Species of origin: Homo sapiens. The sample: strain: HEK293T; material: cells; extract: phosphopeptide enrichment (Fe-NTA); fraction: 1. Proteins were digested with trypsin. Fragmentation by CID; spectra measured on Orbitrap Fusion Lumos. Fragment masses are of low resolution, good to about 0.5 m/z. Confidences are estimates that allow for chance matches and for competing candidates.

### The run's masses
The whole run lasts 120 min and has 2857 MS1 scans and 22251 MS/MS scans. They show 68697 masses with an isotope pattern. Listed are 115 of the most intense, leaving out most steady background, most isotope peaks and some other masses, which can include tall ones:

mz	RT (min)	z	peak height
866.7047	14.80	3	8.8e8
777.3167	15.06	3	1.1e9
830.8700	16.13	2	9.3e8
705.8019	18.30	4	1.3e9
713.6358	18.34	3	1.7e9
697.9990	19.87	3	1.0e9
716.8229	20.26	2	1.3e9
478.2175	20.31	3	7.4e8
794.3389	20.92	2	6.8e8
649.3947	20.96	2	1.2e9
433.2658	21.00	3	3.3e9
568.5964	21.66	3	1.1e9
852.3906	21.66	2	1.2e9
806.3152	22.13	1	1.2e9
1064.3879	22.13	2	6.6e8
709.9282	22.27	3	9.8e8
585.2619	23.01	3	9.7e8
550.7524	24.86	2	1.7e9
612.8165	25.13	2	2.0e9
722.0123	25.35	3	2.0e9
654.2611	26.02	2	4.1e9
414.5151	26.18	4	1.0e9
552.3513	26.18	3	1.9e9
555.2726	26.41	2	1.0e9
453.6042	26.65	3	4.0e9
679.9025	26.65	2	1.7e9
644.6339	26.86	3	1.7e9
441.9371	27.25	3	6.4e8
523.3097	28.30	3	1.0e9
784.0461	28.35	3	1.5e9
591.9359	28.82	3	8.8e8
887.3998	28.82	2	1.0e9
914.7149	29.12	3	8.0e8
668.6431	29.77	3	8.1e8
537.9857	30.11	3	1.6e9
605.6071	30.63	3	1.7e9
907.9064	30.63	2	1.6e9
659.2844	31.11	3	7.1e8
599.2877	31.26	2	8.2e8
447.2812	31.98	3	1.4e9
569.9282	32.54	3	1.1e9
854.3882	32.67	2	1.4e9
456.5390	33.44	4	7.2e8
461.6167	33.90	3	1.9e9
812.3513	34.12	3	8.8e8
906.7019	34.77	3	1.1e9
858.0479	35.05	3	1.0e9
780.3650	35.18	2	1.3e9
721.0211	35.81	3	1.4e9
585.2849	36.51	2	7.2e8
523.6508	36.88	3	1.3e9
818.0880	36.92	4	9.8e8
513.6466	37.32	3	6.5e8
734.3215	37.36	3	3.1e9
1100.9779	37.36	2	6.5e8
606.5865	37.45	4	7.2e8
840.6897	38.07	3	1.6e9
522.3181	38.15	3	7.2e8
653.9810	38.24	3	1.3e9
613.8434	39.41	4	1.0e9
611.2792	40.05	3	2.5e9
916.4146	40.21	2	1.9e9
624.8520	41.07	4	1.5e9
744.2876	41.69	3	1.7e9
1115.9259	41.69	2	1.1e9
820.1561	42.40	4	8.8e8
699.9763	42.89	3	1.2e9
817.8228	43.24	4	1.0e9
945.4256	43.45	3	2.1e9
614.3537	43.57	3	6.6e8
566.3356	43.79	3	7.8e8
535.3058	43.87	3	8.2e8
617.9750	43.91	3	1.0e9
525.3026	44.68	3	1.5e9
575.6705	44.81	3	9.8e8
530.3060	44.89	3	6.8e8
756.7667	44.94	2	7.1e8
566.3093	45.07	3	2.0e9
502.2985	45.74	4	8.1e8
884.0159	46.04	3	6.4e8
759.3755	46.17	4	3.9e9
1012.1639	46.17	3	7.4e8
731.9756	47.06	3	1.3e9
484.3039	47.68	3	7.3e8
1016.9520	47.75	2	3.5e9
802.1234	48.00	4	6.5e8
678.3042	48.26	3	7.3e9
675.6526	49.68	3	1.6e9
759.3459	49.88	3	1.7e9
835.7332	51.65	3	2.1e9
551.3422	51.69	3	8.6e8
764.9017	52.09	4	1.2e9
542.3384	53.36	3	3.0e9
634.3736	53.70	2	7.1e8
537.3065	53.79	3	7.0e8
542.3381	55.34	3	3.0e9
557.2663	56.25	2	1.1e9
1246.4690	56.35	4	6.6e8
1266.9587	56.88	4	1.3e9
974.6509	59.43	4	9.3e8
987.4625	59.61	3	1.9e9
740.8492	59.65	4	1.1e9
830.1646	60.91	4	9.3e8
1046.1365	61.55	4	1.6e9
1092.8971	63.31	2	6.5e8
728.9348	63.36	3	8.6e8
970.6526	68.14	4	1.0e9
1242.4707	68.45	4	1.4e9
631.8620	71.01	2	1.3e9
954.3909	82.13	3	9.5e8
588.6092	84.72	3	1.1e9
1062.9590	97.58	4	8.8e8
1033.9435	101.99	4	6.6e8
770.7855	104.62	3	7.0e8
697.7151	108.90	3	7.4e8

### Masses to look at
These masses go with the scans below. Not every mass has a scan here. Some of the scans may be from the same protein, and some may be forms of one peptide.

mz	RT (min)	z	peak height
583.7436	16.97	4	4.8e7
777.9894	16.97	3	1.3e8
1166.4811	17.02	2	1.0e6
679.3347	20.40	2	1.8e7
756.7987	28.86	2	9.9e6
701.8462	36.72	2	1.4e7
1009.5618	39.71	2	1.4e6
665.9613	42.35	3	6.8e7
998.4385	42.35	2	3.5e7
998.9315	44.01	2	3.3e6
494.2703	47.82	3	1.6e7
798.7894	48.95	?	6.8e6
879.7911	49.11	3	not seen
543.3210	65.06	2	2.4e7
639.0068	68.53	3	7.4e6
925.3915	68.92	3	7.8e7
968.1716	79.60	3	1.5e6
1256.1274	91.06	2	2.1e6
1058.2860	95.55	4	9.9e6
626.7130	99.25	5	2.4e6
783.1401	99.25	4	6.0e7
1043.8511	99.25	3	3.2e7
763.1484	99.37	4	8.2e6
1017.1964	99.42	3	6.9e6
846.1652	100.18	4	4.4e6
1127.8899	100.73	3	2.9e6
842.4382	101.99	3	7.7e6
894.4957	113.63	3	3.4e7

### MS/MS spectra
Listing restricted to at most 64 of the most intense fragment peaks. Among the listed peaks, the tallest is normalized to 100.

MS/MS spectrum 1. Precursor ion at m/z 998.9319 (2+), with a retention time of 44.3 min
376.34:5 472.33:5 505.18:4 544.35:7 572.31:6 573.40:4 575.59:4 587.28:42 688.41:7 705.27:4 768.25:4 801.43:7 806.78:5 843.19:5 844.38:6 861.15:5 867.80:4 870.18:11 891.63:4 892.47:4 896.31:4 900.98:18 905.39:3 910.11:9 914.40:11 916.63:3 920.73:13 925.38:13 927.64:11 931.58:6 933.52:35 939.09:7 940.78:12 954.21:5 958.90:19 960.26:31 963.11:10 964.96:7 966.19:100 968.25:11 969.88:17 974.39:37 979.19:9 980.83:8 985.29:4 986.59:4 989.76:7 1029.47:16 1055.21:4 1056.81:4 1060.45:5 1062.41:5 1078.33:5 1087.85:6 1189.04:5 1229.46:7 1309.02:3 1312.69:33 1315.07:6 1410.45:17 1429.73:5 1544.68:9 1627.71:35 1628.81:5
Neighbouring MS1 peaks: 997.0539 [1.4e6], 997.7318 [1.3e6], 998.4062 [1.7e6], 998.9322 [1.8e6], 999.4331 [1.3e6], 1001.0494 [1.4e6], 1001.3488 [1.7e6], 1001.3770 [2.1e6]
Best match: no peptide assigned

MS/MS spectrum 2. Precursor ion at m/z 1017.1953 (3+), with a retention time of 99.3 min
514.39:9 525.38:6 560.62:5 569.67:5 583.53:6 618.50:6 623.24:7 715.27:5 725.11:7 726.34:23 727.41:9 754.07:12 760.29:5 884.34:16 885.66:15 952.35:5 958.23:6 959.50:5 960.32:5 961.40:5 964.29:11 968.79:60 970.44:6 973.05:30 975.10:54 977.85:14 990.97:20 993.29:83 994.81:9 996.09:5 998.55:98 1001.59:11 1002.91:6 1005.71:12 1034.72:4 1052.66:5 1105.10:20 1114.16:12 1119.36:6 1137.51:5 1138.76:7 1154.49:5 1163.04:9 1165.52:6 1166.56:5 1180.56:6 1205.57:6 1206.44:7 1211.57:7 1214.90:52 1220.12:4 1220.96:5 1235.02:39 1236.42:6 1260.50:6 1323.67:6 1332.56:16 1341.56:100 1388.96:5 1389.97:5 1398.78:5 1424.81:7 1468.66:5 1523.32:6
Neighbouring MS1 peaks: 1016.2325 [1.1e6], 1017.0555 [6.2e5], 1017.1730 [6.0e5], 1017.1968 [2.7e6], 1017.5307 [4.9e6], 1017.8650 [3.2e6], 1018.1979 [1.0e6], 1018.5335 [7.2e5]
Best match: (+229.16)-GLNPDGTPALSTLGGFSPASK(+229.16)PSS(+79.97)PR
Reliability: 65%
Close rivals: (+229.16)-GLNPDGTPALSTLGGFSPASK(+229.16)PS(+79.97)SPR (20%); (+229.16)-GLNPDGTPALSTLGGFS(+79.97)PASK(+229.16)PSSPR (5%)
From: Cyclin-L1 (CCNL1, Q9UK58)
Labelled peaks under the best match: {"b3": 514.39, "y5-H3PO4": 525.38, "y5": 623.24, "b5": 726.34, "b5+i": 727.41, "b7": 884.34, "y17-NH3²⁺ or y17-H2O²⁺": 990.97, "b9": 1052.66, "y21²⁺": 1163.04, "b10": 1165.52, "b10+i": 1166.56}

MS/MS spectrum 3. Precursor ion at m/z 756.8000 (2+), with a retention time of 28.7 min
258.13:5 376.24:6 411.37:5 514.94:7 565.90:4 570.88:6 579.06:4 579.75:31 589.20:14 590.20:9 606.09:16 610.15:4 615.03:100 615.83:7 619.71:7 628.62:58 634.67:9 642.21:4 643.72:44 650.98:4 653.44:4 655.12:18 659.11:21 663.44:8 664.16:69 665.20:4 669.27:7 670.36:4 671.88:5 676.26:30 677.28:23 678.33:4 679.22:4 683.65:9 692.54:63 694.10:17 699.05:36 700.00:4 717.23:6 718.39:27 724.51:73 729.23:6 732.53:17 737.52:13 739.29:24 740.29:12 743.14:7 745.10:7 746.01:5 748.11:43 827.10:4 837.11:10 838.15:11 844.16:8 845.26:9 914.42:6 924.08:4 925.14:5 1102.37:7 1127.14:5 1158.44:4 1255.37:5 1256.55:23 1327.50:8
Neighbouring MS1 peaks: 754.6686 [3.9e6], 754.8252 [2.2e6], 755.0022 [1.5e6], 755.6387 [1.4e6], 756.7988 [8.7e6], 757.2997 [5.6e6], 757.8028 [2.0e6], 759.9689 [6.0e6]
Best match: unidentified

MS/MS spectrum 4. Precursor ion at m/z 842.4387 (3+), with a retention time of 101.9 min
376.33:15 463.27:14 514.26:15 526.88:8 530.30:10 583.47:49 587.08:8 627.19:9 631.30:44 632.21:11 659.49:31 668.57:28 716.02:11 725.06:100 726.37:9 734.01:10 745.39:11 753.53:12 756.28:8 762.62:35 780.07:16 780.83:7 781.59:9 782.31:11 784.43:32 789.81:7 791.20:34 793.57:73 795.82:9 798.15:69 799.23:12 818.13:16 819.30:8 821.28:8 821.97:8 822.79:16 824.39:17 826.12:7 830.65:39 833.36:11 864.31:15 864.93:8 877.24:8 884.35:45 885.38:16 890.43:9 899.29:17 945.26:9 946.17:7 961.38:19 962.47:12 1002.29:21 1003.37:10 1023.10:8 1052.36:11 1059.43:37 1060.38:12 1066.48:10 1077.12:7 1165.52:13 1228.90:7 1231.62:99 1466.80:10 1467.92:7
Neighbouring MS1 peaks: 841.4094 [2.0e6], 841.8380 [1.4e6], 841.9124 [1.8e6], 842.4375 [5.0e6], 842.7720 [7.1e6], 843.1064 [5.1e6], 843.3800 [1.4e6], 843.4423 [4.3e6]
Best match: (+229.16)-GLNPDGTPALSTLGGFS(+79.97)PASK(+229.16)
Reliability: 99%
Close rivals: none
From: Cyclin-L1 (CCNL1, Q9UK58)
Labelled peaks: {"y1": 376.33, "y2": 463.27, "b3": 514.26, "b9²⁺": 526.88, "y8²⁺": 530.30, "b10²⁺": 583.47, "y4": 631.30, "y4+i": 632.21, "b13-H2O²⁺": 725.06, "b5": 726.37, "b13²⁺": 734.01, "b14-H2O²⁺": 753.53, "b14²⁺": 762.62, "b15²⁺": 791.20, "y5": 798.15, "y5+i": 799.23, "y14²⁺": 821.28, "b16²⁺": 864.31, "b7": 884.35, "b7+i": 885.38, "y6": 945.26, "y8-H3PO4": 961.38, "y8-H3PO4+i": 962.47, "y7": 1002.29, "y7+i": 1003.37, "b19-H2O²⁺": 1023.10, "b9": 1052.36, "y8": 1059.43, "y8+i": 1060.38, "b20-H2O²⁺": 1066.48, "b10": 1165.52, "b13": 1466.80, "b13+i": 1467.92}

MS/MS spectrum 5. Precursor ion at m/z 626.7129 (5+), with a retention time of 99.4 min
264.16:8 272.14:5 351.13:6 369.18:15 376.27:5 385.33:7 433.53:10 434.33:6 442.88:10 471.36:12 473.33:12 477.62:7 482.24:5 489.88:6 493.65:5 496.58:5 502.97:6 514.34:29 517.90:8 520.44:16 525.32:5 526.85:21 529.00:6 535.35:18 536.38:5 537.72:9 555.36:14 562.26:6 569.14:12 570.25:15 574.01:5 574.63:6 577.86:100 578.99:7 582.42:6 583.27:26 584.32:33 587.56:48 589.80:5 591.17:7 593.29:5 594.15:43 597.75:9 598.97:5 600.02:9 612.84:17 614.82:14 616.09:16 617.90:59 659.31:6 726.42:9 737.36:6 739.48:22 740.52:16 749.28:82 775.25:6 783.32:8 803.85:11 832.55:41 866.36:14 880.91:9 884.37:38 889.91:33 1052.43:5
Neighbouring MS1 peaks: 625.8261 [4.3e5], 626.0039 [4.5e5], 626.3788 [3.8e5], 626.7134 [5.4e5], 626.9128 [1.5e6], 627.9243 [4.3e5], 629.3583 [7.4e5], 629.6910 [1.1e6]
Compared with scan 4, the neutral mass is about 604.23 Da heavier. Shared peaks include that scan's b3, b5, b7 and b9. Moved by the same mass, divided by the ion's charge: scan 4's y8²⁺ to 832.55 (y13²⁺ here).
Best match: (+229.16)-GLNPDGTPALSTLGGFS(+79.97)PASK(+229.16)PSS(+79.97)PR
Reliability: 60%
Close rivals: (+229.16)-GLNPDGTPALSTLGGFS(+79.97)PASK(+229.16)PS(+79.97)SPR (20%); (+229.16)-GLNPDGTPALSTLGGFS(+79.97)PAS(+79.97)K(+229.16)PSSPR (10%)
From: Cyclin-L1 (CCNL1, Q9UK58)
Labelled peaks under the best match: {"y2": 272.14, "b7²⁺": 442.88, "b3": 514.34, "y5-H3PO4": 525.32, "y13³⁺": 555.36, "y15-H3PO4³⁺ or b4-NH3": 594.15, "b5": 726.42, "y12²⁺": 803.85, "y13²⁺": 832.55, "b7-H2O": 866.36, "b7": 884.37, "b9": 1052.43}

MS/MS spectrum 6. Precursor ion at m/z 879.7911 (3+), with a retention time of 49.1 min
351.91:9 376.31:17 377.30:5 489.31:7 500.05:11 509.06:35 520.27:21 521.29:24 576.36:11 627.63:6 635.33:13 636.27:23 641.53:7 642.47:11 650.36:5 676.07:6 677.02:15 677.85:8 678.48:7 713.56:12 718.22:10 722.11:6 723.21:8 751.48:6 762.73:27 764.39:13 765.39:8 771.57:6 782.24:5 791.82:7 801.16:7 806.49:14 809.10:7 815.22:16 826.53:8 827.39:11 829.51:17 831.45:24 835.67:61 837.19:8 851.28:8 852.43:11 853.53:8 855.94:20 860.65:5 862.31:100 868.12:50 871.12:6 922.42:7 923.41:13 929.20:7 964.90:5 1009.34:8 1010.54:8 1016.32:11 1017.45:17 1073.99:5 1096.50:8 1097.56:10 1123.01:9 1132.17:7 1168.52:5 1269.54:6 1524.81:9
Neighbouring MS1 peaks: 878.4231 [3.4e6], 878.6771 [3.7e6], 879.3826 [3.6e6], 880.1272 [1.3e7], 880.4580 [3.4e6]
Best match: (+229.16)-K(+229.16)DASSS(+79.97)PASTASSASSTSLK(+229.16)
Reliability: 75%
Close rivals: (+229.16)-K(+229.16)DASS(+79.97)SPASTASSASSTSLK(+229.16) (15%); (+229.16)-K(+229.16)DAS(+79.97)SSPASTASSASSTSLK(+229.16) (5%)
From: Transducin-like enhancer protein 1 (TLE1, Q04724)
Labelled peaks under the best match: {"b2²⁺": 351.91, "y1": 376.31, "y1+i": 377.30, "y2": 489.31, "b6-H3PO4²⁺": 509.06, "y3": 576.36, "y11²⁺": 635.33, "b9-H3PO4²⁺": 636.27, "y12²⁺": 678.48, "y5": 764.39, "y5+i": 765.39, "b11²⁺": 771.57, "b12²⁺": 815.22, "y6": 851.28, "b4": 860.65, "y7": 922.42, "y8": 1009.34, "y19-NH3²⁺ or y19-H2O²⁺": 1017.45, "b6-NH3": 1097.56, "b19-NH3²⁺ or b19-H2O²⁺": 1123.01}

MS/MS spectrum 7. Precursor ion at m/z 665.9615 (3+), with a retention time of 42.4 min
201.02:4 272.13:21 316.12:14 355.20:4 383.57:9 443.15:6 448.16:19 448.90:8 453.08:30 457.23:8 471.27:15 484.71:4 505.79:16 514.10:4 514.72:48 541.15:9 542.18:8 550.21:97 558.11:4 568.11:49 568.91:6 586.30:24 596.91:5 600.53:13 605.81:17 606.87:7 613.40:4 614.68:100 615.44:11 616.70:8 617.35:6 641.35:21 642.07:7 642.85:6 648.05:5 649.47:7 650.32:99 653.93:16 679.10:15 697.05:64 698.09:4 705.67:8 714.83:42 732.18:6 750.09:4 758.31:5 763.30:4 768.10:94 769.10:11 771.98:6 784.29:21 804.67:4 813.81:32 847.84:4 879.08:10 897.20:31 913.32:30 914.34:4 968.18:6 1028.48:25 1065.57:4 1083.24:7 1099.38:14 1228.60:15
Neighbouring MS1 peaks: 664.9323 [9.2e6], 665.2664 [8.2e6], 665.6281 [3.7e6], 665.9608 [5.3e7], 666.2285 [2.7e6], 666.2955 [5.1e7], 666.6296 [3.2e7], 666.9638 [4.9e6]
Best match: (+229.16)-IQDPTEDAEAEDT(+79.97)PR
Reliability: 99%
Close rivals: none
From: Histone-lysine N-methyltransferase NSD2 (NSD2, O96028)
Labelled peaks: {"y2": 272.13, "y3-H3PO4": 355.20, "a2": 443.15, "y7²⁺": 448.90, "y3": 453.08, "b2": 471.27, "y8²⁺": 484.71, "b7-H2O²⁺": 505.79, "b7²⁺": 514.72, "b8-H2O²⁺": 541.15, "b8²⁺": 550.21, "y4": 568.11, "y4+i": 568.91, "b3": 586.30, "b9-H2O²⁺": 605.81, "b9²⁺": 614.68, "b10-H2O²⁺": 641.35, "b10²⁺": 650.32, "y5-H2O": 679.10, "y5": 697.05, "y5+i": 698.09, "b11²⁺": 714.83, "y6-H2O": 750.09, "y6": 768.10, "y6+i": 769.10, "b5": 784.29, "b13-H3PO4²⁺": 813.81, "y7": 897.20, "b6": 913.32, "b6+i": 914.34, "y8": 968.18, "b7": 1028.48, "y9": 1083.24, "b8": 1099.38, "b9": 1228.60}

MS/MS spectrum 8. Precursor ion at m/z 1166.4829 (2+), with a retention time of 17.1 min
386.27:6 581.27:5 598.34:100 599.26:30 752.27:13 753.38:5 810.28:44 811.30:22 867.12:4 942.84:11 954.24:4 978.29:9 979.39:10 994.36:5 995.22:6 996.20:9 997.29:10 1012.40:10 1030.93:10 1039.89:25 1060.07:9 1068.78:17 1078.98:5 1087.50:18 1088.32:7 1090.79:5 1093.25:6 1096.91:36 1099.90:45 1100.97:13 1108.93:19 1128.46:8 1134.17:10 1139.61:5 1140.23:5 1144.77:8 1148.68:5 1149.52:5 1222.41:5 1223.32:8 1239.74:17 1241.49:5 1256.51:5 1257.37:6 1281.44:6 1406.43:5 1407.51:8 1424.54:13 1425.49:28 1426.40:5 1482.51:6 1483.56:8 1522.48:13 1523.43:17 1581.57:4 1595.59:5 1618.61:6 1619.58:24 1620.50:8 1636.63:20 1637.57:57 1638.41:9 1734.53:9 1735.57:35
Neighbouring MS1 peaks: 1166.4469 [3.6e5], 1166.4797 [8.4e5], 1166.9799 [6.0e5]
Best match: (+229.16)-RPDPDS(+79.97)DEDEDYERER
Reliability: 99%
Close rivals: none
From: Splicing factor 45 (RBM17, Q96I25)
Labelled peaks: {"b1": 386.27, "b3-NH3": 581.27, "b3": 598.34, "b3+i": 599.26, "y5": 752.27, "y5+i": 753.38, "b5": 810.28, "b5+i": 811.30, "y7-H2O": 978.29, "y7-NH3": 979.39, "b7-H3PO4": 994.36, "y7": 996.20, "b15-H3PO4²⁺": 1030.93, "y9-H2O": 1222.41, "y11-H3PO4": 1424.54, "b11-H3PO4": 1482.51, "y11": 1522.48, "y12-H2O": 1619.58, "y13-H3PO4": 1636.63, "y12": 1637.57, "y12+i": 1638.41, "y13": 1734.53}

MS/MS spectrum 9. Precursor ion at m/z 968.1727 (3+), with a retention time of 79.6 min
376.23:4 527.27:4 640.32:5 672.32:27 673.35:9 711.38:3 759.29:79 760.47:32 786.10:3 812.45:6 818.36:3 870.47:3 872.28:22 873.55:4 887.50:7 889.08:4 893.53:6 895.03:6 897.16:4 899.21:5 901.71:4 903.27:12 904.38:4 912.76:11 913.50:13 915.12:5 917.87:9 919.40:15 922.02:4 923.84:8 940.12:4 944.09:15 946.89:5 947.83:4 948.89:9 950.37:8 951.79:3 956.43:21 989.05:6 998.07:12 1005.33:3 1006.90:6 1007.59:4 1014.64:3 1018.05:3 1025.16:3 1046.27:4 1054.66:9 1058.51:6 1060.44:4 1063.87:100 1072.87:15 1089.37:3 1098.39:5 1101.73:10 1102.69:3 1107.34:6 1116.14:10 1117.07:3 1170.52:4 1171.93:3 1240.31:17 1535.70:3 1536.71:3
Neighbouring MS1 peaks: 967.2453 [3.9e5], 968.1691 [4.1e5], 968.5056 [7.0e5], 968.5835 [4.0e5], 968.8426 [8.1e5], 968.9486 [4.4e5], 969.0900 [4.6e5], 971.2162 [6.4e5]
Best match: (+229.16)-PTVIATSTTS(+79.97)PTSSTTSTISPAQK(+229.16)
Reliability: 60%
Close rivals: (+229.16)-PTVIATSTTSPTS(+79.97)STTSTISPAQK(+229.16) (10%); (+229.16)-PTVIATSTTSPTSS(+79.97)TTSTISPAQK(+229.16) (10%); (+229.16)-PTVIATSTTSPT(+79.97)SSTTSTISPAQK(+229.16) (5%)
From: Nucleosome-remodeling factor subunit BPTF (BPTF, Q12830)
Labelled peaks under the best match: {"y1": 376.23, "b3": 527.27, "b4": 640.32, "y4": 672.32, "y4+i": 673.35, "b5": 711.38, "y5": 759.29, "y5+i": 760.47, "b6": 812.45, "y6": 872.28, "y16-H3PO4²⁺": 903.27, "b16-H2O²⁺": 912.76, "b16²⁺": 922.02, "y16²⁺": 951.79, "y7-NH3 or b17-H2O²⁺": 956.43, "b18-H2O²⁺": 1006.90, "y8": 1060.44, "b19-H2O²⁺": 1063.87, "b19²⁺": 1072.87, "b9": 1101.73, "b9+i": 1102.69, "b20²⁺": 1116.14, "b10-H3PO4": 1170.52, "b13-H2O": 1535.70, "b13-H2O+i": 1536.71}

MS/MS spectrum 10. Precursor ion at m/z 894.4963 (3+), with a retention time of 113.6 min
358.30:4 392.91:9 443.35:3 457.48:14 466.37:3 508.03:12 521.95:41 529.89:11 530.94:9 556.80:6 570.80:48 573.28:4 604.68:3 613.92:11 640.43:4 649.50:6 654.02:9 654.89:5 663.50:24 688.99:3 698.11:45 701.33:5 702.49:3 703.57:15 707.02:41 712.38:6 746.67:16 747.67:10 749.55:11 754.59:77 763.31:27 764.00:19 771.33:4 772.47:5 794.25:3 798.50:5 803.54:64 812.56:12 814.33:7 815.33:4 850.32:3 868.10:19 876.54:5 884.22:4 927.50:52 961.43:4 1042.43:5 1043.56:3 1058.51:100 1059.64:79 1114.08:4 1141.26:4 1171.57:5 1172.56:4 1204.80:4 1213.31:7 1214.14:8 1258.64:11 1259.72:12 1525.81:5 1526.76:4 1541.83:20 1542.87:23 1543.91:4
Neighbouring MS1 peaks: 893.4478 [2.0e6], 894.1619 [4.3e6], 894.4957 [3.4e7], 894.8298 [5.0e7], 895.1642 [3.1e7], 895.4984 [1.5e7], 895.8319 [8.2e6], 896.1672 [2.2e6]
Best match: (+229.16)-QK(+229.16)S(+79.97)EEPSVSIPFLQTALLR
Reliability: 99%
Close rivals: none
From: Centrosomal protein of 170 kDa (CEP170, Q5SW79)
Labelled peaks: {"b3-H3PO4²⁺": 392.91, "b4-H3PO4²⁺": 457.48, "b5-H3PO4²⁺": 521.95, "y9²⁺": 529.89, "b5²⁺": 570.80, "y5": 573.28, "b7-H3PO4²⁺": 613.92, "b8-H3PO4²⁺": 663.50, "y6": 701.33, "b9-H3PO4²⁺": 707.02, "b8²⁺": 712.38, "b9-H2O²⁺": 746.67, "b10-H3PO4²⁺": 763.31, "y14²⁺": 771.33, "b10-H2O²⁺": 803.54, "b10²⁺": 812.56, "y7": 814.33, "y7+i": 815.33, "y8": 961.43, "b5-H3PO4": 1042.43, "b5-H3PO4+i": 1043.56, "y9": 1058.51, "y9+i": 1059.64, "b16²⁺": 1141.26, "y10": 1171.57, "y10+i": 1172.56, "y11": 1258.64, "b10-H3PO4": 1525.81, "b10-H3PO4+i": 1526.76, "y14": 1541.83, "y14+i": 1542.87}

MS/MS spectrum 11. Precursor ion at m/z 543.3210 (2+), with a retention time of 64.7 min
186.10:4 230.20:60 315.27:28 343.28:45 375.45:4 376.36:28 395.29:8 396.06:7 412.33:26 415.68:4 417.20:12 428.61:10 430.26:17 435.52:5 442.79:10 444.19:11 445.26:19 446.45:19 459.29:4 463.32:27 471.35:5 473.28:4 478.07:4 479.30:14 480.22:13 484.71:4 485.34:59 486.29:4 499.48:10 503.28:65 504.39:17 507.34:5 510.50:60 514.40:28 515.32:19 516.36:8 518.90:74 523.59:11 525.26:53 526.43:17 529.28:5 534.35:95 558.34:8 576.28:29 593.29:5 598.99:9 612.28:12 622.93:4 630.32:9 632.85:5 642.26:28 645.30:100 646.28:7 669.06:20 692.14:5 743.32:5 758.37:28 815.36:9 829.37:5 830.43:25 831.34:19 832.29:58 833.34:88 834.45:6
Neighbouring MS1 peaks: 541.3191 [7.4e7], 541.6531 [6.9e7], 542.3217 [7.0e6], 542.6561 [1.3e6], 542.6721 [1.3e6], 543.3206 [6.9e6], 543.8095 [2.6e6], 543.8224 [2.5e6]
Best match: (+229.16)-AGRGATPAR
Reliability: 30%
Close rivals: none
From: Calpain-10 (CAPN10, Q9HC96), if the peptide is right
Labelled peaks: {"y3": 343.28, "y4": 444.19, "b3": 514.40, "prec-H2O²⁺": 534.35, "b5": 642.26, "b6": 743.32}

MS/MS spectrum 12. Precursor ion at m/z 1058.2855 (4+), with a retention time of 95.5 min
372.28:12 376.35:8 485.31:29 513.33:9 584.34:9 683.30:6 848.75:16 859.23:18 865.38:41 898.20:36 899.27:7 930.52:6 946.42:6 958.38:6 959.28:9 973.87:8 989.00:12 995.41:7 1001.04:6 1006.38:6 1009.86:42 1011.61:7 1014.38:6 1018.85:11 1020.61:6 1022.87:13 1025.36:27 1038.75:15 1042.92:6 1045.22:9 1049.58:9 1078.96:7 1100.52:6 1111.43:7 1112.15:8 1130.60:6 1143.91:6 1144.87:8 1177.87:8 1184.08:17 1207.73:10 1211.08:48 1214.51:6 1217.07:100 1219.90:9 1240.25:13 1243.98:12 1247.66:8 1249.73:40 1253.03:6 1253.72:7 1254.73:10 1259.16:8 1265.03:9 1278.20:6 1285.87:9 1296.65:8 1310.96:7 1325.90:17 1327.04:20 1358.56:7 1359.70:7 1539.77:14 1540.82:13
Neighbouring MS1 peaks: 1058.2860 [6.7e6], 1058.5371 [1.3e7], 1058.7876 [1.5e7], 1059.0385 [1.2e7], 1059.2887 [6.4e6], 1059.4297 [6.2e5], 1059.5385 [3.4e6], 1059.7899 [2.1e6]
Best match: (+229.16)-AAIPPPVYEEQDRPRS(+79.97)PTGPSNSFLANMGGTVAHK(+229.16)
Reliability: 65%
Close rivals: (+229.16)-AAIPPPVYEEQDRPRSPT(+79.97)GPSNSFLANMGGTVAHK(+229.16) (15%); (+229.16)-AAIPPPVYEEQDRPRSPTGPS(+79.97)NSFLANMGGTVAHK(+229.16) (10%); (+229.16)-AAIPPPVYEEQDRPRSPTGPSNS(+79.97)FLANMGGTVAHK(+229.16) (5%)
From: Splicing factor 45 (RBM17, Q96I25)
Labelled peaks under the best match: {"b2": 372.28, "y1": 376.35, "b3": 485.31, "y2": 513.33, "y3": 584.34, "y4": 683.30, "b13²⁺": 848.75, "y23-H3PO4³⁺": 865.38, "y23³⁺": 898.20, "y17²⁺": 959.28, "y18²⁺ or b16-H3PO4²⁺": 1009.86, "y8-H2O": 1011.61, "b8-H2O": 1020.61, "y10": 1214.51, "y31³⁺": 1217.07, "y21²⁺": 1219.90, "b33³⁺": 1240.25, "y32³⁺": 1249.73, "y22-H2O²⁺": 1259.16, "b10": 1296.65, "b12": 1539.77, "b12+i": 1540.82}

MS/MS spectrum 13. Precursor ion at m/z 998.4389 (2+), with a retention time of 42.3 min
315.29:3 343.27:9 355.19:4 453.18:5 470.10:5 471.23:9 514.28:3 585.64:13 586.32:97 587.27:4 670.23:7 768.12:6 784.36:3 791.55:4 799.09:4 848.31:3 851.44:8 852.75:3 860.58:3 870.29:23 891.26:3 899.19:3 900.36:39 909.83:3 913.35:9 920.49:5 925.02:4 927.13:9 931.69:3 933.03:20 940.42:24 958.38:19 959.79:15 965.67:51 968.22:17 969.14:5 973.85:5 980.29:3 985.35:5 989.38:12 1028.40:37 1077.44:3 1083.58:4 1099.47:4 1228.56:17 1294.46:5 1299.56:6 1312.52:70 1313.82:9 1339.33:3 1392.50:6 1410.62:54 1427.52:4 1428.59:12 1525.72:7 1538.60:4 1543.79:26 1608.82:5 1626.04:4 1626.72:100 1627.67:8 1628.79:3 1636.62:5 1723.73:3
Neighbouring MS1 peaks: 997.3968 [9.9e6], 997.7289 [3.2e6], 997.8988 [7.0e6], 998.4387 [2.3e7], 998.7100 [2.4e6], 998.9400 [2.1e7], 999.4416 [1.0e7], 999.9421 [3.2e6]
The same neutral mass as scan 7, in a different charge state and at about the same time. Shared peaks include that scan's b3, b5, b6, b7, b8, b9, y6 and y8.
Best match: (+229.16)-IQDPTEDAEAEDT(+79.97)PR
Reliability: 99%
Close rivals: none
From: Histone-lysine N-methyltransferase NSD2 (NSD2, O96028)
Labelled peaks: {"a1": 315.29, "b1": 343.27, "y3-H3PO4": 355.19, "y4-H3PO4": 470.10, "b2": 471.23, "b3": 586.32, "b3+i": 587.27, "y6-H3PO4": 670.23, "y6": 768.12, "b5": 784.36, "y8-H3PO4": 870.29, "b6": 913.35, "y8": 968.22, "y8+i": 969.14, "y9-H3PO4": 985.35, "prec-H2O²⁺": 989.38, "b7": 1028.40, "b8": 1099.47, "b9": 1228.56, "b10": 1299.56, "y12-H3PO4": 1312.52, "y12-H2O": 1392.50, "y12": 1410.62, "y13-H3PO4": 1427.52, "b11": 1428.59, "b12": 1543.79, "b13-H3PO4": 1626.72, "b13-H3PO4+i": 1627.67, "y14-NH3": 1636.62, "b14-H3PO4": 1723.73}

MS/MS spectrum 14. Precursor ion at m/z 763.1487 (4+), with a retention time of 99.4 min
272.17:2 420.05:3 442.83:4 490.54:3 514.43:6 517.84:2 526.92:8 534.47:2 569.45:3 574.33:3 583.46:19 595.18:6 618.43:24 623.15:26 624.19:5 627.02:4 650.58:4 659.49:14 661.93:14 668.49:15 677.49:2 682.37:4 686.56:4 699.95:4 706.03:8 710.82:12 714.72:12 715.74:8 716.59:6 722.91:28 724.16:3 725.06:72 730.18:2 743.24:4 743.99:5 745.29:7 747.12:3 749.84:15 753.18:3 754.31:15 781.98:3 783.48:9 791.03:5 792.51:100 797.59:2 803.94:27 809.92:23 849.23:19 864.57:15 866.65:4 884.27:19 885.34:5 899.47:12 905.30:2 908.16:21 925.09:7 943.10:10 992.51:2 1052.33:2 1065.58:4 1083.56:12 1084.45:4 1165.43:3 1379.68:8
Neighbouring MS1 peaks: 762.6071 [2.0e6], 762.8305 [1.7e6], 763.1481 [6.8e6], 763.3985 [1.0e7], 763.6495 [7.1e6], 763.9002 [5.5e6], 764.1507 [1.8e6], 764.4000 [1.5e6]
Relative to scan 4, this peptide measures about 524.27 Da heavier. Recurring here: scan 4's b3, b9, b10, b15²⁺ and b16²⁺. Moved by the same mass, divided by the ion's charge: that scan's y8²⁺ to 792.51 (y13²⁺ here), y14²⁺ to 1083.56 (y19²⁺ here).
Best match: (+229.16)-GLNPDGTPALSTLGGFSPASK(+229.16)PSS(+79.97)PR
Reliability: 80%
Close rivals: (+229.16)-GLNPDGTPALSTLGGFSPASK(+229.16)PS(+79.97)SPR (15%)
From: Cyclin-L1 (CCNL1, Q9UK58)
Labelled peaks under the best match: {"y2": 272.17, "b3": 514.43, "y9-H3PO4²⁺": 569.45, "b10²⁺ or a4": 583.46, "y9²⁺": 618.43, "y5": 623.15, "y5+i": 624.19, "y10²⁺": 661.93, "y11-H3PO4²⁺": 686.56, "y12-H3PO4²⁺": 714.72, "y19³⁺": 722.91, "b13-H2O²⁺": 725.06, "y13-H3PO4²⁺": 743.24, "b15-H2O²⁺": 781.98, "b6 or y13-H2O²⁺": 783.48, "b15²⁺": 791.03, "y13²⁺": 792.51, "y14²⁺": 849.23, "b16²⁺": 864.57, "b7 or y24³⁺": 884.27, "y15²⁺": 899.47, "b17²⁺": 908.16, "y16²⁺": 943.10, "b9": 1052.33, "y19²⁺": 1083.56, "b10": 1165.43}

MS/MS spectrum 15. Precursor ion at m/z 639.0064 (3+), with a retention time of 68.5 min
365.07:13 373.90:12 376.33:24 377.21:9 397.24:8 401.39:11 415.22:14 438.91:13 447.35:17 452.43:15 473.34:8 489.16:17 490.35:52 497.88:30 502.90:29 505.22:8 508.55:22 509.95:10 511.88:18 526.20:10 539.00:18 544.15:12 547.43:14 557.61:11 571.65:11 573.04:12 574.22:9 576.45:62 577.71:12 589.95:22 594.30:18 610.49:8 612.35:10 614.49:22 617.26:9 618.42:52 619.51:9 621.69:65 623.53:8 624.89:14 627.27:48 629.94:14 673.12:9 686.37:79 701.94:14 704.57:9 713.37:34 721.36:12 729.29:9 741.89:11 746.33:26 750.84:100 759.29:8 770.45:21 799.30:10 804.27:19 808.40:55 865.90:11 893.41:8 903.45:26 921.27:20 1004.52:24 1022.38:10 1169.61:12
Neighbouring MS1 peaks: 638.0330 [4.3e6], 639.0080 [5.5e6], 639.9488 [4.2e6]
Best match: (+229.16)-VGS(+79.97)PATVTFQQNK(+229.16)
Reliability: 95%
Close rivals: none
From: Nucleosome-remodeling factor subunit BPTF (BPTF, Q12830)
Labelled peaks: {"y4²⁺": 373.90, "y1": 376.33, "y5²⁺": 447.35, "b7-H2O²⁺": 452.43, "y2-NH3": 473.34, "y2": 490.35, "y6²⁺": 497.88, "b8-H2O²⁺": 502.90, "b8²⁺": 511.88, "y7²⁺": 547.43, "b9-H2O²⁺": 576.45, "y3": 618.42, "y3+i": 619.51, "b11-H2O²⁺": 704.57, "b11²⁺": 713.37, "b5": 721.36, "y4": 746.33, "b12²⁺": 770.45, "b7-H2O": 903.45, "b8-H2O": 1004.52, "b9": 1169.61}

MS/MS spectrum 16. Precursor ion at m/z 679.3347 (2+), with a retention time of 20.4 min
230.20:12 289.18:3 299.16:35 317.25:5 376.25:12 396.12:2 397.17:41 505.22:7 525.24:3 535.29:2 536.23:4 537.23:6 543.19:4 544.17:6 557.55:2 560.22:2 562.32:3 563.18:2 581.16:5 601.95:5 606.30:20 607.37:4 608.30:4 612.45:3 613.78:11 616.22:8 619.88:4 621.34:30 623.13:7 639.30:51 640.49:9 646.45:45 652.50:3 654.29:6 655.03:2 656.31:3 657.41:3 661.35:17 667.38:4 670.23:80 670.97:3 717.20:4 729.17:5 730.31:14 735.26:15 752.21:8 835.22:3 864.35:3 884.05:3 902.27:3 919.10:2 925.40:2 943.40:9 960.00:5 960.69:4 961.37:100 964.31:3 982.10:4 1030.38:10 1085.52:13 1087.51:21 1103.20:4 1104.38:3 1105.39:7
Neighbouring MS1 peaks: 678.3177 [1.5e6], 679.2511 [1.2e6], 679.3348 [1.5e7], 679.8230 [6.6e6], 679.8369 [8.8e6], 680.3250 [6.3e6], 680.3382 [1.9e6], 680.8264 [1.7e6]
Best match: (+229.16)-S(+79.97)PEETEK(+229.16)
Reliability: 99%
Close rivals: none
From: Nucleosome-remodeling factor subunit BPTF (BPTF, Q12830)
Labelled peaks: {"y1": 376.25, "b2-H3PO4": 396.12, "b1": 397.17, "y2": 505.22, "b3-H3PO4": 525.24, "y3": 606.30, "y3+i": 607.37, "b3": 623.13, "b4-H3PO4": 654.29, "prec-H2O²⁺": 670.23, "y4": 735.26, "b4": 752.21, "b5-H2O": 835.22, "y5": 864.35, "y6-H2O": 943.40, "y6": 961.37, "b6-H2O": 964.31}

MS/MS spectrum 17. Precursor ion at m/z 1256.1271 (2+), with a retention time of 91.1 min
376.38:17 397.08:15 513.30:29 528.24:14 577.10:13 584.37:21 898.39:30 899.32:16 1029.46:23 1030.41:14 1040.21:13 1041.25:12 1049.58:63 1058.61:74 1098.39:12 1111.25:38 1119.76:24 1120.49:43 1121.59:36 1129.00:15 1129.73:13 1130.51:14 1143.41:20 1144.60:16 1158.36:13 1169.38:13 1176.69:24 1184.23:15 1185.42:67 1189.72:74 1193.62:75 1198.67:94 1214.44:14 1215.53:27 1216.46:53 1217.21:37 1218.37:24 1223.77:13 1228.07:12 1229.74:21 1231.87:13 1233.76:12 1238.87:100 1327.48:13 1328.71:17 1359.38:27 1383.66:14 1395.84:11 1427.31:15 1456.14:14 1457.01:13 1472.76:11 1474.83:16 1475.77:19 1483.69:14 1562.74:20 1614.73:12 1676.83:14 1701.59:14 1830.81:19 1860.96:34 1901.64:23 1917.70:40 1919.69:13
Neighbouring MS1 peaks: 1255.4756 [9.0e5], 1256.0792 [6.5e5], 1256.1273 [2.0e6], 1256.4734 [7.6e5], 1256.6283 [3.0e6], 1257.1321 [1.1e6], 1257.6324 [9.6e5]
Best match: (+229.16)-S(+79.97)PTGPSNSFLANMGGTVAHK(+229.16)
Reliability: 45%
Close rivals: (+229.16)-SPTGPSNS(+79.97)FLANMGGTVAHK(+229.16) (20%); (+229.16)-SPTGPS(+79.97)NSFLANMGGTVAHK(+229.16) (15%); (+229.16)-SPT(+79.97)GPSNSFLANMGGTVAHK(+229.16) (10%)
From: Splicing factor 45 (RBM17, Q96I25)
Labelled peaks under the best match: {"y1": 376.38, "b1": 397.08, "y2": 513.30, "b3-H2O": 577.10, "y3": 584.37, "y7": 898.39, "y7+i": 899.32, "y8": 1029.46, "y8+i": 1030.41, "y9": 1143.41, "y9+i": 1144.60, "b9": 1184.23, "y10": 1214.44, "y11": 1327.48, "y12": 1474.83}

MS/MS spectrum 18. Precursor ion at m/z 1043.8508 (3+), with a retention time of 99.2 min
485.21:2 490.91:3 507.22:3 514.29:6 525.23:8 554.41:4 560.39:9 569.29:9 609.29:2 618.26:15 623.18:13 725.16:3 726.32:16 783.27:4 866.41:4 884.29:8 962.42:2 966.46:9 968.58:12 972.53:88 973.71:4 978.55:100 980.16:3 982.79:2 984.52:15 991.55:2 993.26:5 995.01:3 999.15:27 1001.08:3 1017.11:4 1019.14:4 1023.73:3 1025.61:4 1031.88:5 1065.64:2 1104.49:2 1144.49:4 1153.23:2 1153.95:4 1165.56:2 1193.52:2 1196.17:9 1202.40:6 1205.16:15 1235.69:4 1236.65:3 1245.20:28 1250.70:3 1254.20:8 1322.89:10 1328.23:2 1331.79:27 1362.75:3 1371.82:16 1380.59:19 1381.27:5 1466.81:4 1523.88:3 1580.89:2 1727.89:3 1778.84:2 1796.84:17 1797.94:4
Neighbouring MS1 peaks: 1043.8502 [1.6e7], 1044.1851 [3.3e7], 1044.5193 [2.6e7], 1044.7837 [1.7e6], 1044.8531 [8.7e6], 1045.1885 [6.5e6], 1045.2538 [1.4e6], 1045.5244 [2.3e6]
Compared with scan 4, this peptide measures about 604.24 Da heavier. The peaks in common include that scan's b3, b5, b7, b10 and b13.
Best match: (+229.16)-GLNPDGTPALSTLGGFS(+79.97)PASK(+229.16)PSS(+79.97)PR
Reliability: 85%
Close rivals: (+229.16)-GLNPDGTPALSTLGGFS(+79.97)PASK(+229.16)PS(+79.97)SPR (10%)
From: Cyclin-L1 (CCNL1, Q9UK58)
Labelled peaks under the best match: {"y7-H3PO4²⁺": 485.21, "b3": 514.29, "y5-H3PO4": 525.23, "y14-H3PO4³⁺": 560.39, "y9-H3PO4²⁺": 569.29, "y9²⁺": 618.26, "y5": 623.18, "b5": 726.32, "b7-H2O": 866.41, "b7": 884.29, "y6-H2O": 962.42, "b19²⁺": 1031.88, "b10": 1165.56, "b21-H3PO4²⁺": 1205.16, "b21-H2O²⁺": 1245.20, "b24-H3PO4²⁺": 1380.59, "b13": 1466.81, "b14": 1523.88, "b15": 1580.89, "b16": 1727.89, "b17-H3PO4": 1796.84, "b17-H3PO4+i": 1797.94}

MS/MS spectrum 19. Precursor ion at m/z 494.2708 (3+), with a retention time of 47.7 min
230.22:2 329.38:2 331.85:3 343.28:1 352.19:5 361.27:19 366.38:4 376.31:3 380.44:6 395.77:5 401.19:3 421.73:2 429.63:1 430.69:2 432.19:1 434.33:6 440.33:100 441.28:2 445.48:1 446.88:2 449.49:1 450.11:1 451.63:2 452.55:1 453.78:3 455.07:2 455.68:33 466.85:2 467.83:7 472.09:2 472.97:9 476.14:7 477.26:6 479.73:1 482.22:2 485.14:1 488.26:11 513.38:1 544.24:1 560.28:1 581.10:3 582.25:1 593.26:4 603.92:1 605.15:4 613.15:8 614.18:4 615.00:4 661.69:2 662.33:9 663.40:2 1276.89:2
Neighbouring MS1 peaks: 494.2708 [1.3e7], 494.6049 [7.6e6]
Best match: (+229.16)-LLHS(+79.97)PM(+15.99)TK(+229.16)
Reliability: 99%
Close rivals: none
From: Guanine nucleotide-binding protein-like 3-like protein (GNL3L, Q9NVN8)
Labelled peaks: {"b4-H3PO4²⁺": 331.85, "y4-H2O²⁺": 352.19, "y4²⁺": 361.27, "y1": 376.31, "y5-H3PO4²⁺": 395.77, "b6-H3PO4²⁺": 453.78, "prec-H2O³⁺": 488.26, "b3": 593.26, "b4-H3PO4": 662.33, "b4-H3PO4+i": 663.40}

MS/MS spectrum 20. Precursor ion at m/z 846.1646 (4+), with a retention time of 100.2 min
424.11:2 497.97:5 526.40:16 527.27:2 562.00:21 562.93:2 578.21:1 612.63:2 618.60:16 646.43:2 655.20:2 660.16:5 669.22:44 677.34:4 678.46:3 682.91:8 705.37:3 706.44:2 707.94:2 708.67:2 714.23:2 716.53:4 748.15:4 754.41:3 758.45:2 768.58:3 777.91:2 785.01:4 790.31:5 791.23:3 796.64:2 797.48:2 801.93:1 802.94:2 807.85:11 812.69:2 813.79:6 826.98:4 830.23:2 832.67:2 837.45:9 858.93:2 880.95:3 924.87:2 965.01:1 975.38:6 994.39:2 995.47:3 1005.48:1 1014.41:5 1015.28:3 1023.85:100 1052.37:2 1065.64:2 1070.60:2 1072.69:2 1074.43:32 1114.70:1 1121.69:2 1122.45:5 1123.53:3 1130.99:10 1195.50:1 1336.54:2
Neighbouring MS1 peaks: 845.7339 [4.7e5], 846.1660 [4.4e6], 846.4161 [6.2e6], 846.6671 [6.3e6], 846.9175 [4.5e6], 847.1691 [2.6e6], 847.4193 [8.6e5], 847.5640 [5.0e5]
Best match: (+229.16)-YNAVLGFGALTPTSPQSSHPDS(+79.97)PENEK(+229.16)
Reliability: 70%
Close rivals: (+229.16)-YNAVLGFGALTPTSPQSS(+79.97)HPDSPENEK(+229.16) (10%); (+229.16)-YNAVLGFGALTPTSPQS(+79.97)SHPDSPENEK(+229.16) (10%)
From: PHD finger protein 21A (PHF21A, Q96BD5)
Labelled peaks under the best match: {"b8²⁺": 526.40, "b9²⁺": 562.00, "b10²⁺": 618.60, "b4-NH3": 660.16, "b11²⁺": 669.22, "b4": 677.34, "y16³⁺": 682.91, "b5": 790.31, "b5+i": 791.23, "y13²⁺": 880.95, "y16²⁺": 1023.85, "y17²⁺": 1074.43, "b9": 1122.45, "b9+i": 1123.53, "y18²⁺": 1130.99}

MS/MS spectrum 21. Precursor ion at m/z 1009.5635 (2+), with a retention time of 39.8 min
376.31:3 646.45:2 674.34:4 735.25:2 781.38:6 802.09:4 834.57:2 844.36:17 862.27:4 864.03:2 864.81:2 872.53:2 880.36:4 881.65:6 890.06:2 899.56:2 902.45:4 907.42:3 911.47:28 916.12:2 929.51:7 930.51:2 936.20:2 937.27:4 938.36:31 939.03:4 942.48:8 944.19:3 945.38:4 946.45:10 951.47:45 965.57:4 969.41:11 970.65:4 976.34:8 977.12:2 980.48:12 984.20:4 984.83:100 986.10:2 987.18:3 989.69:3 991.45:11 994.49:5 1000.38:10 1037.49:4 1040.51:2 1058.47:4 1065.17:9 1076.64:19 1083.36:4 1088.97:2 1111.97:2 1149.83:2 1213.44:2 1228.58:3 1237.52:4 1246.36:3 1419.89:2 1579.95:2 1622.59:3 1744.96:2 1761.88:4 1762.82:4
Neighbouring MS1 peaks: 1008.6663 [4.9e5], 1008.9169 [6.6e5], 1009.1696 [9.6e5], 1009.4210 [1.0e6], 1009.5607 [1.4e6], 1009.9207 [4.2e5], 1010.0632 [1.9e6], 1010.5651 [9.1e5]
Best match: (+229.16)-SK(+229.16)TS(+79.97)PVVSGSSSK(+229.16)
Reliability: 95%
Close rivals: none
From: Centrosomal protein of 170 kDa (CEP170, Q5SW79)
Labelled peaks: {"y1": 376.31, "a2": 646.45, "b2": 674.34, "y6": 781.38, "b4-H3PO4": 844.36, "y7": 880.36, "b4": 942.48, "prec-H2O²⁺": 1000.38, "b6-H3PO4": 1040.51, "y9-H2O": 1058.47, "y9": 1076.64, "b7": 1237.52}

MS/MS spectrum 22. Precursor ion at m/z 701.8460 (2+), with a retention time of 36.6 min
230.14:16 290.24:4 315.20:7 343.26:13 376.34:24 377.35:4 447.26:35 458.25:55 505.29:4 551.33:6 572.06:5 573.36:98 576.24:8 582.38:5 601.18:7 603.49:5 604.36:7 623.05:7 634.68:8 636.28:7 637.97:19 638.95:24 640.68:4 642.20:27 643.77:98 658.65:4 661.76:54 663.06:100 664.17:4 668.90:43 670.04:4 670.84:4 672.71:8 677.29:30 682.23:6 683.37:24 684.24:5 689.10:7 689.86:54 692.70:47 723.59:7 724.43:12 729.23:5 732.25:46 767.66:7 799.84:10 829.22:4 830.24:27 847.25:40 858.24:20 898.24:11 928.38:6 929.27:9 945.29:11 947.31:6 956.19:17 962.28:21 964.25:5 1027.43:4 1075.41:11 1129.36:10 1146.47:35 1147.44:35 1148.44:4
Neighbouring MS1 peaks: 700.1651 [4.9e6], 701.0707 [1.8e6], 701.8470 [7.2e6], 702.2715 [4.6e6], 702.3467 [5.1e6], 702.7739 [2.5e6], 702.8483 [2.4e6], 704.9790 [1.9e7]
Best match: (+229.16)-LDDS(+79.97)SEAK(+229.16)
Reliability: 75%
Close rivals: (+229.16)-LDDSS(+79.97)EAK(+229.16) (25%)
From: DNA excision repair protein ERCC-6-like (ERCC6L, Q2NKX8)
Labelled peaks under the best match: {"a1": 315.20, "b1": 343.26, "y1": 376.34, "y1+i": 377.35, "y2": 447.26, "b2": 458.25, "b3": 573.36, "y3": 576.24, "b4-H3PO4": 642.20, "y4": 663.06, "y4+i": 664.17, "prec-H2O²⁺": 692.70, "b5-H3PO4": 729.23, "y5-H3PO4": 732.25, "y5": 830.24, "y6-H3PO4": 847.25, "b6-H3PO4": 858.24, "b7-H3PO4": 929.27, "y6": 945.29, "b6": 956.19, "y7-H3PO4": 962.28, "b7": 1027.43}

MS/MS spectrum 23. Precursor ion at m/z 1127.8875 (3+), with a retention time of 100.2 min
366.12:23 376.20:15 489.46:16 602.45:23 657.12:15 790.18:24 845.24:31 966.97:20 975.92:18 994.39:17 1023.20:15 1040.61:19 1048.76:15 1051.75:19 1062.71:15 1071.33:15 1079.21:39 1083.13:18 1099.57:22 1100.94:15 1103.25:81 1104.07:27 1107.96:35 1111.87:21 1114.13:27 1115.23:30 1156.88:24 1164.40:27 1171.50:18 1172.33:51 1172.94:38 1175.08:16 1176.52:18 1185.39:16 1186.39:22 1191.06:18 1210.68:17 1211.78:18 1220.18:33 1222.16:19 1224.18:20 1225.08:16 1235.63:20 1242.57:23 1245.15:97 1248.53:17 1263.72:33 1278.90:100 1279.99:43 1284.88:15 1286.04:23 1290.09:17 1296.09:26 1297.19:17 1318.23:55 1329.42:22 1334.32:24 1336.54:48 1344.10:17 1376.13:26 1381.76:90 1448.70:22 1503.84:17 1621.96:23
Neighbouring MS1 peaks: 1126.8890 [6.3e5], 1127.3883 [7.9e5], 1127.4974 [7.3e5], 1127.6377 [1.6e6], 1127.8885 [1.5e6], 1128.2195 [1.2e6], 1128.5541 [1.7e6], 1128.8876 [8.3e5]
Best match: (+229.16)-YNAVLGFGALTPTSPQSSHPDS(+79.97)PENEK(+229.16)
Reliability: 90%
Close rivals: none
From: PHD finger protein 21A (PHF21A, Q96BD5)
Labelled peaks: {"y1": 376.20, "b5": 790.18, "y5": 845.24, "b7": 994.39, "y16²⁺": 1023.20, "b19²⁺": 1079.21, "b21-H2O²⁺": 1176.52, "b21²⁺ or y20-H2O²⁺": 1185.39, "b22-H3PO4²⁺": 1220.18, "y8": 1224.18, "y8+i": 1225.08, "b10": 1235.63, "b11": 1336.54, "b24²⁺": 1381.76, "y10": 1448.70, "b26²⁺": 1503.84}

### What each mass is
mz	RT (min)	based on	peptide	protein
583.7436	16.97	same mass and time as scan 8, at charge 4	(+229.16)-RPDPDS(+79.97)DEDEDYERER	RBM17
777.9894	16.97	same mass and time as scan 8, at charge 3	(+229.16)-RPDPDS(+79.97)DEDEDYERER	RBM17
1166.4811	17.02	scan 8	(+229.16)-RPDPDS(+79.97)DEDEDYERER	RBM17
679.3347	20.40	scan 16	(+229.16)-S(+79.97)PEETEK(+229.16)	BPTF
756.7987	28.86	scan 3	not assigned	-
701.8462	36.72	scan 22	(+229.16)-LDDS(+79.97)SEAK(+229.16) (site uncertain)	ERCC6L
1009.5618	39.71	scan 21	(+229.16)-SK(+229.16)TS(+79.97)PVVSGSSSK(+229.16)	CEP170
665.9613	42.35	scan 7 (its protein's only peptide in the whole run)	(+229.16)-IQDPTEDAEAEDT(+79.97)PR	NSD2 (rests on one peptide)
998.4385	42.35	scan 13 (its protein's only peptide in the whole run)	(+229.16)-IQDPTEDAEAEDT(+79.97)PR	NSD2 (rests on one peptide)
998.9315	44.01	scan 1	not assigned	-
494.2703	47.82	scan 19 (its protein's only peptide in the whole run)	(+229.16)-LLHS(+79.97)PM(+15.99)TK(+229.16)	GNL3L (rests on one peptide)
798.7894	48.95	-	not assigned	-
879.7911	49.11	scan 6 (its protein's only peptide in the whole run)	(+229.16)-K(+229.16)DASSS(+79.97)PASTASSASSTSLK(+229.16) (site uncertain)	TLE1 (rests on one peptide)
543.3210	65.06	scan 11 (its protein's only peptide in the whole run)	(+229.16)-AGRGATPAR (only a guess)	CAPN10, if the peptide is right (rests on one peptide)
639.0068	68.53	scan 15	(+229.16)-VGS(+79.97)PATVTFQQNK(+229.16)	BPTF
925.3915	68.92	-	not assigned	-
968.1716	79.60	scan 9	(+229.16)-PTVIATSTTS(+79.97)PTSSTTSTISPAQK(+229.16) (site uncertain)	BPTF
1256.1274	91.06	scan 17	(+229.16)-S(+79.97)PTGPSNSFLANMGGTVAHK(+229.16) (site uncertain)	RBM17
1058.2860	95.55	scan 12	(+229.16)-AAIPPPVYEEQDRPRS(+79.97)PTGPSNSFLANMGGTVAHK(+229.16) (site uncertain)	RBM17
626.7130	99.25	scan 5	(+229.16)-GLNPDGTPALSTLGGFS(+79.97)PASK(+229.16)PSS(+79.97)PR (site uncertain)	CCNL1
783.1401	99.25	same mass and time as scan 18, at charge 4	(+229.16)-GLNPDGTPALSTLGGFS(+79.97)PASK(+229.16)PSS(+79.97)PR (site uncertain)	CCNL1
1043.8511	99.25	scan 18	(+229.16)-GLNPDGTPALSTLGGFS(+79.97)PASK(+229.16)PSS(+79.97)PR (site uncertain)	CCNL1
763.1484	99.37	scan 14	(+229.16)-GLNPDGTPALSTLGGFSPASK(+229.16)PSS(+79.97)PR (site uncertain)	CCNL1
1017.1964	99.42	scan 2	(+229.16)-GLNPDGTPALSTLGGFSPASK(+229.16)PSS(+79.97)PR (site uncertain)	CCNL1
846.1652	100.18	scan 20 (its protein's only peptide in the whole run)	(+229.16)-YNAVLGFGALTPTSPQSSHPDS(+79.97)PENEK(+229.16) (site uncertain)	PHF21A (rests on one peptide)
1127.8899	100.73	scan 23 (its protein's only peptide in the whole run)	(+229.16)-YNAVLGFGALTPTSPQSSHPDS(+79.97)PENEK(+229.16)	PHF21A (rests on one peptide)
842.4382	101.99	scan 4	(+229.16)-GLNPDGTPALSTLGGFS(+79.97)PASK(+229.16)	CCNL1
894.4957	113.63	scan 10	(+229.16)-QK(+229.16)S(+79.97)EEPSVSIPFLQTALLR	CEP170

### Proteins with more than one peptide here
- Scans 2, 4, 5, 14 and 18: 2 peptides of Cyclin-L1 (CCNL1, Q9UK58). These scans cover residues 319-344 of its 526 residues.
- Scans 8, 12 and 17: 3 peptides of Splicing factor 45 (RBM17, Q96I25). These scans cover residues 150-165 and 207-241 of its 401 residues.
- Scans 9, 15 and 16: 3 peptides of Nucleosome-remodeling factor subunit BPTF (BPTF, Q12830). These scans cover residues 572-578, 2051-2074 and 2096-2108 of its 3046 residues.
- Scans 10 and 21: 2 peptides of Centrosomal protein of 170 kDa (CEP170, Q5SW79). These scans cover residues 444-462 and 1076-1088 of its 1584 residues.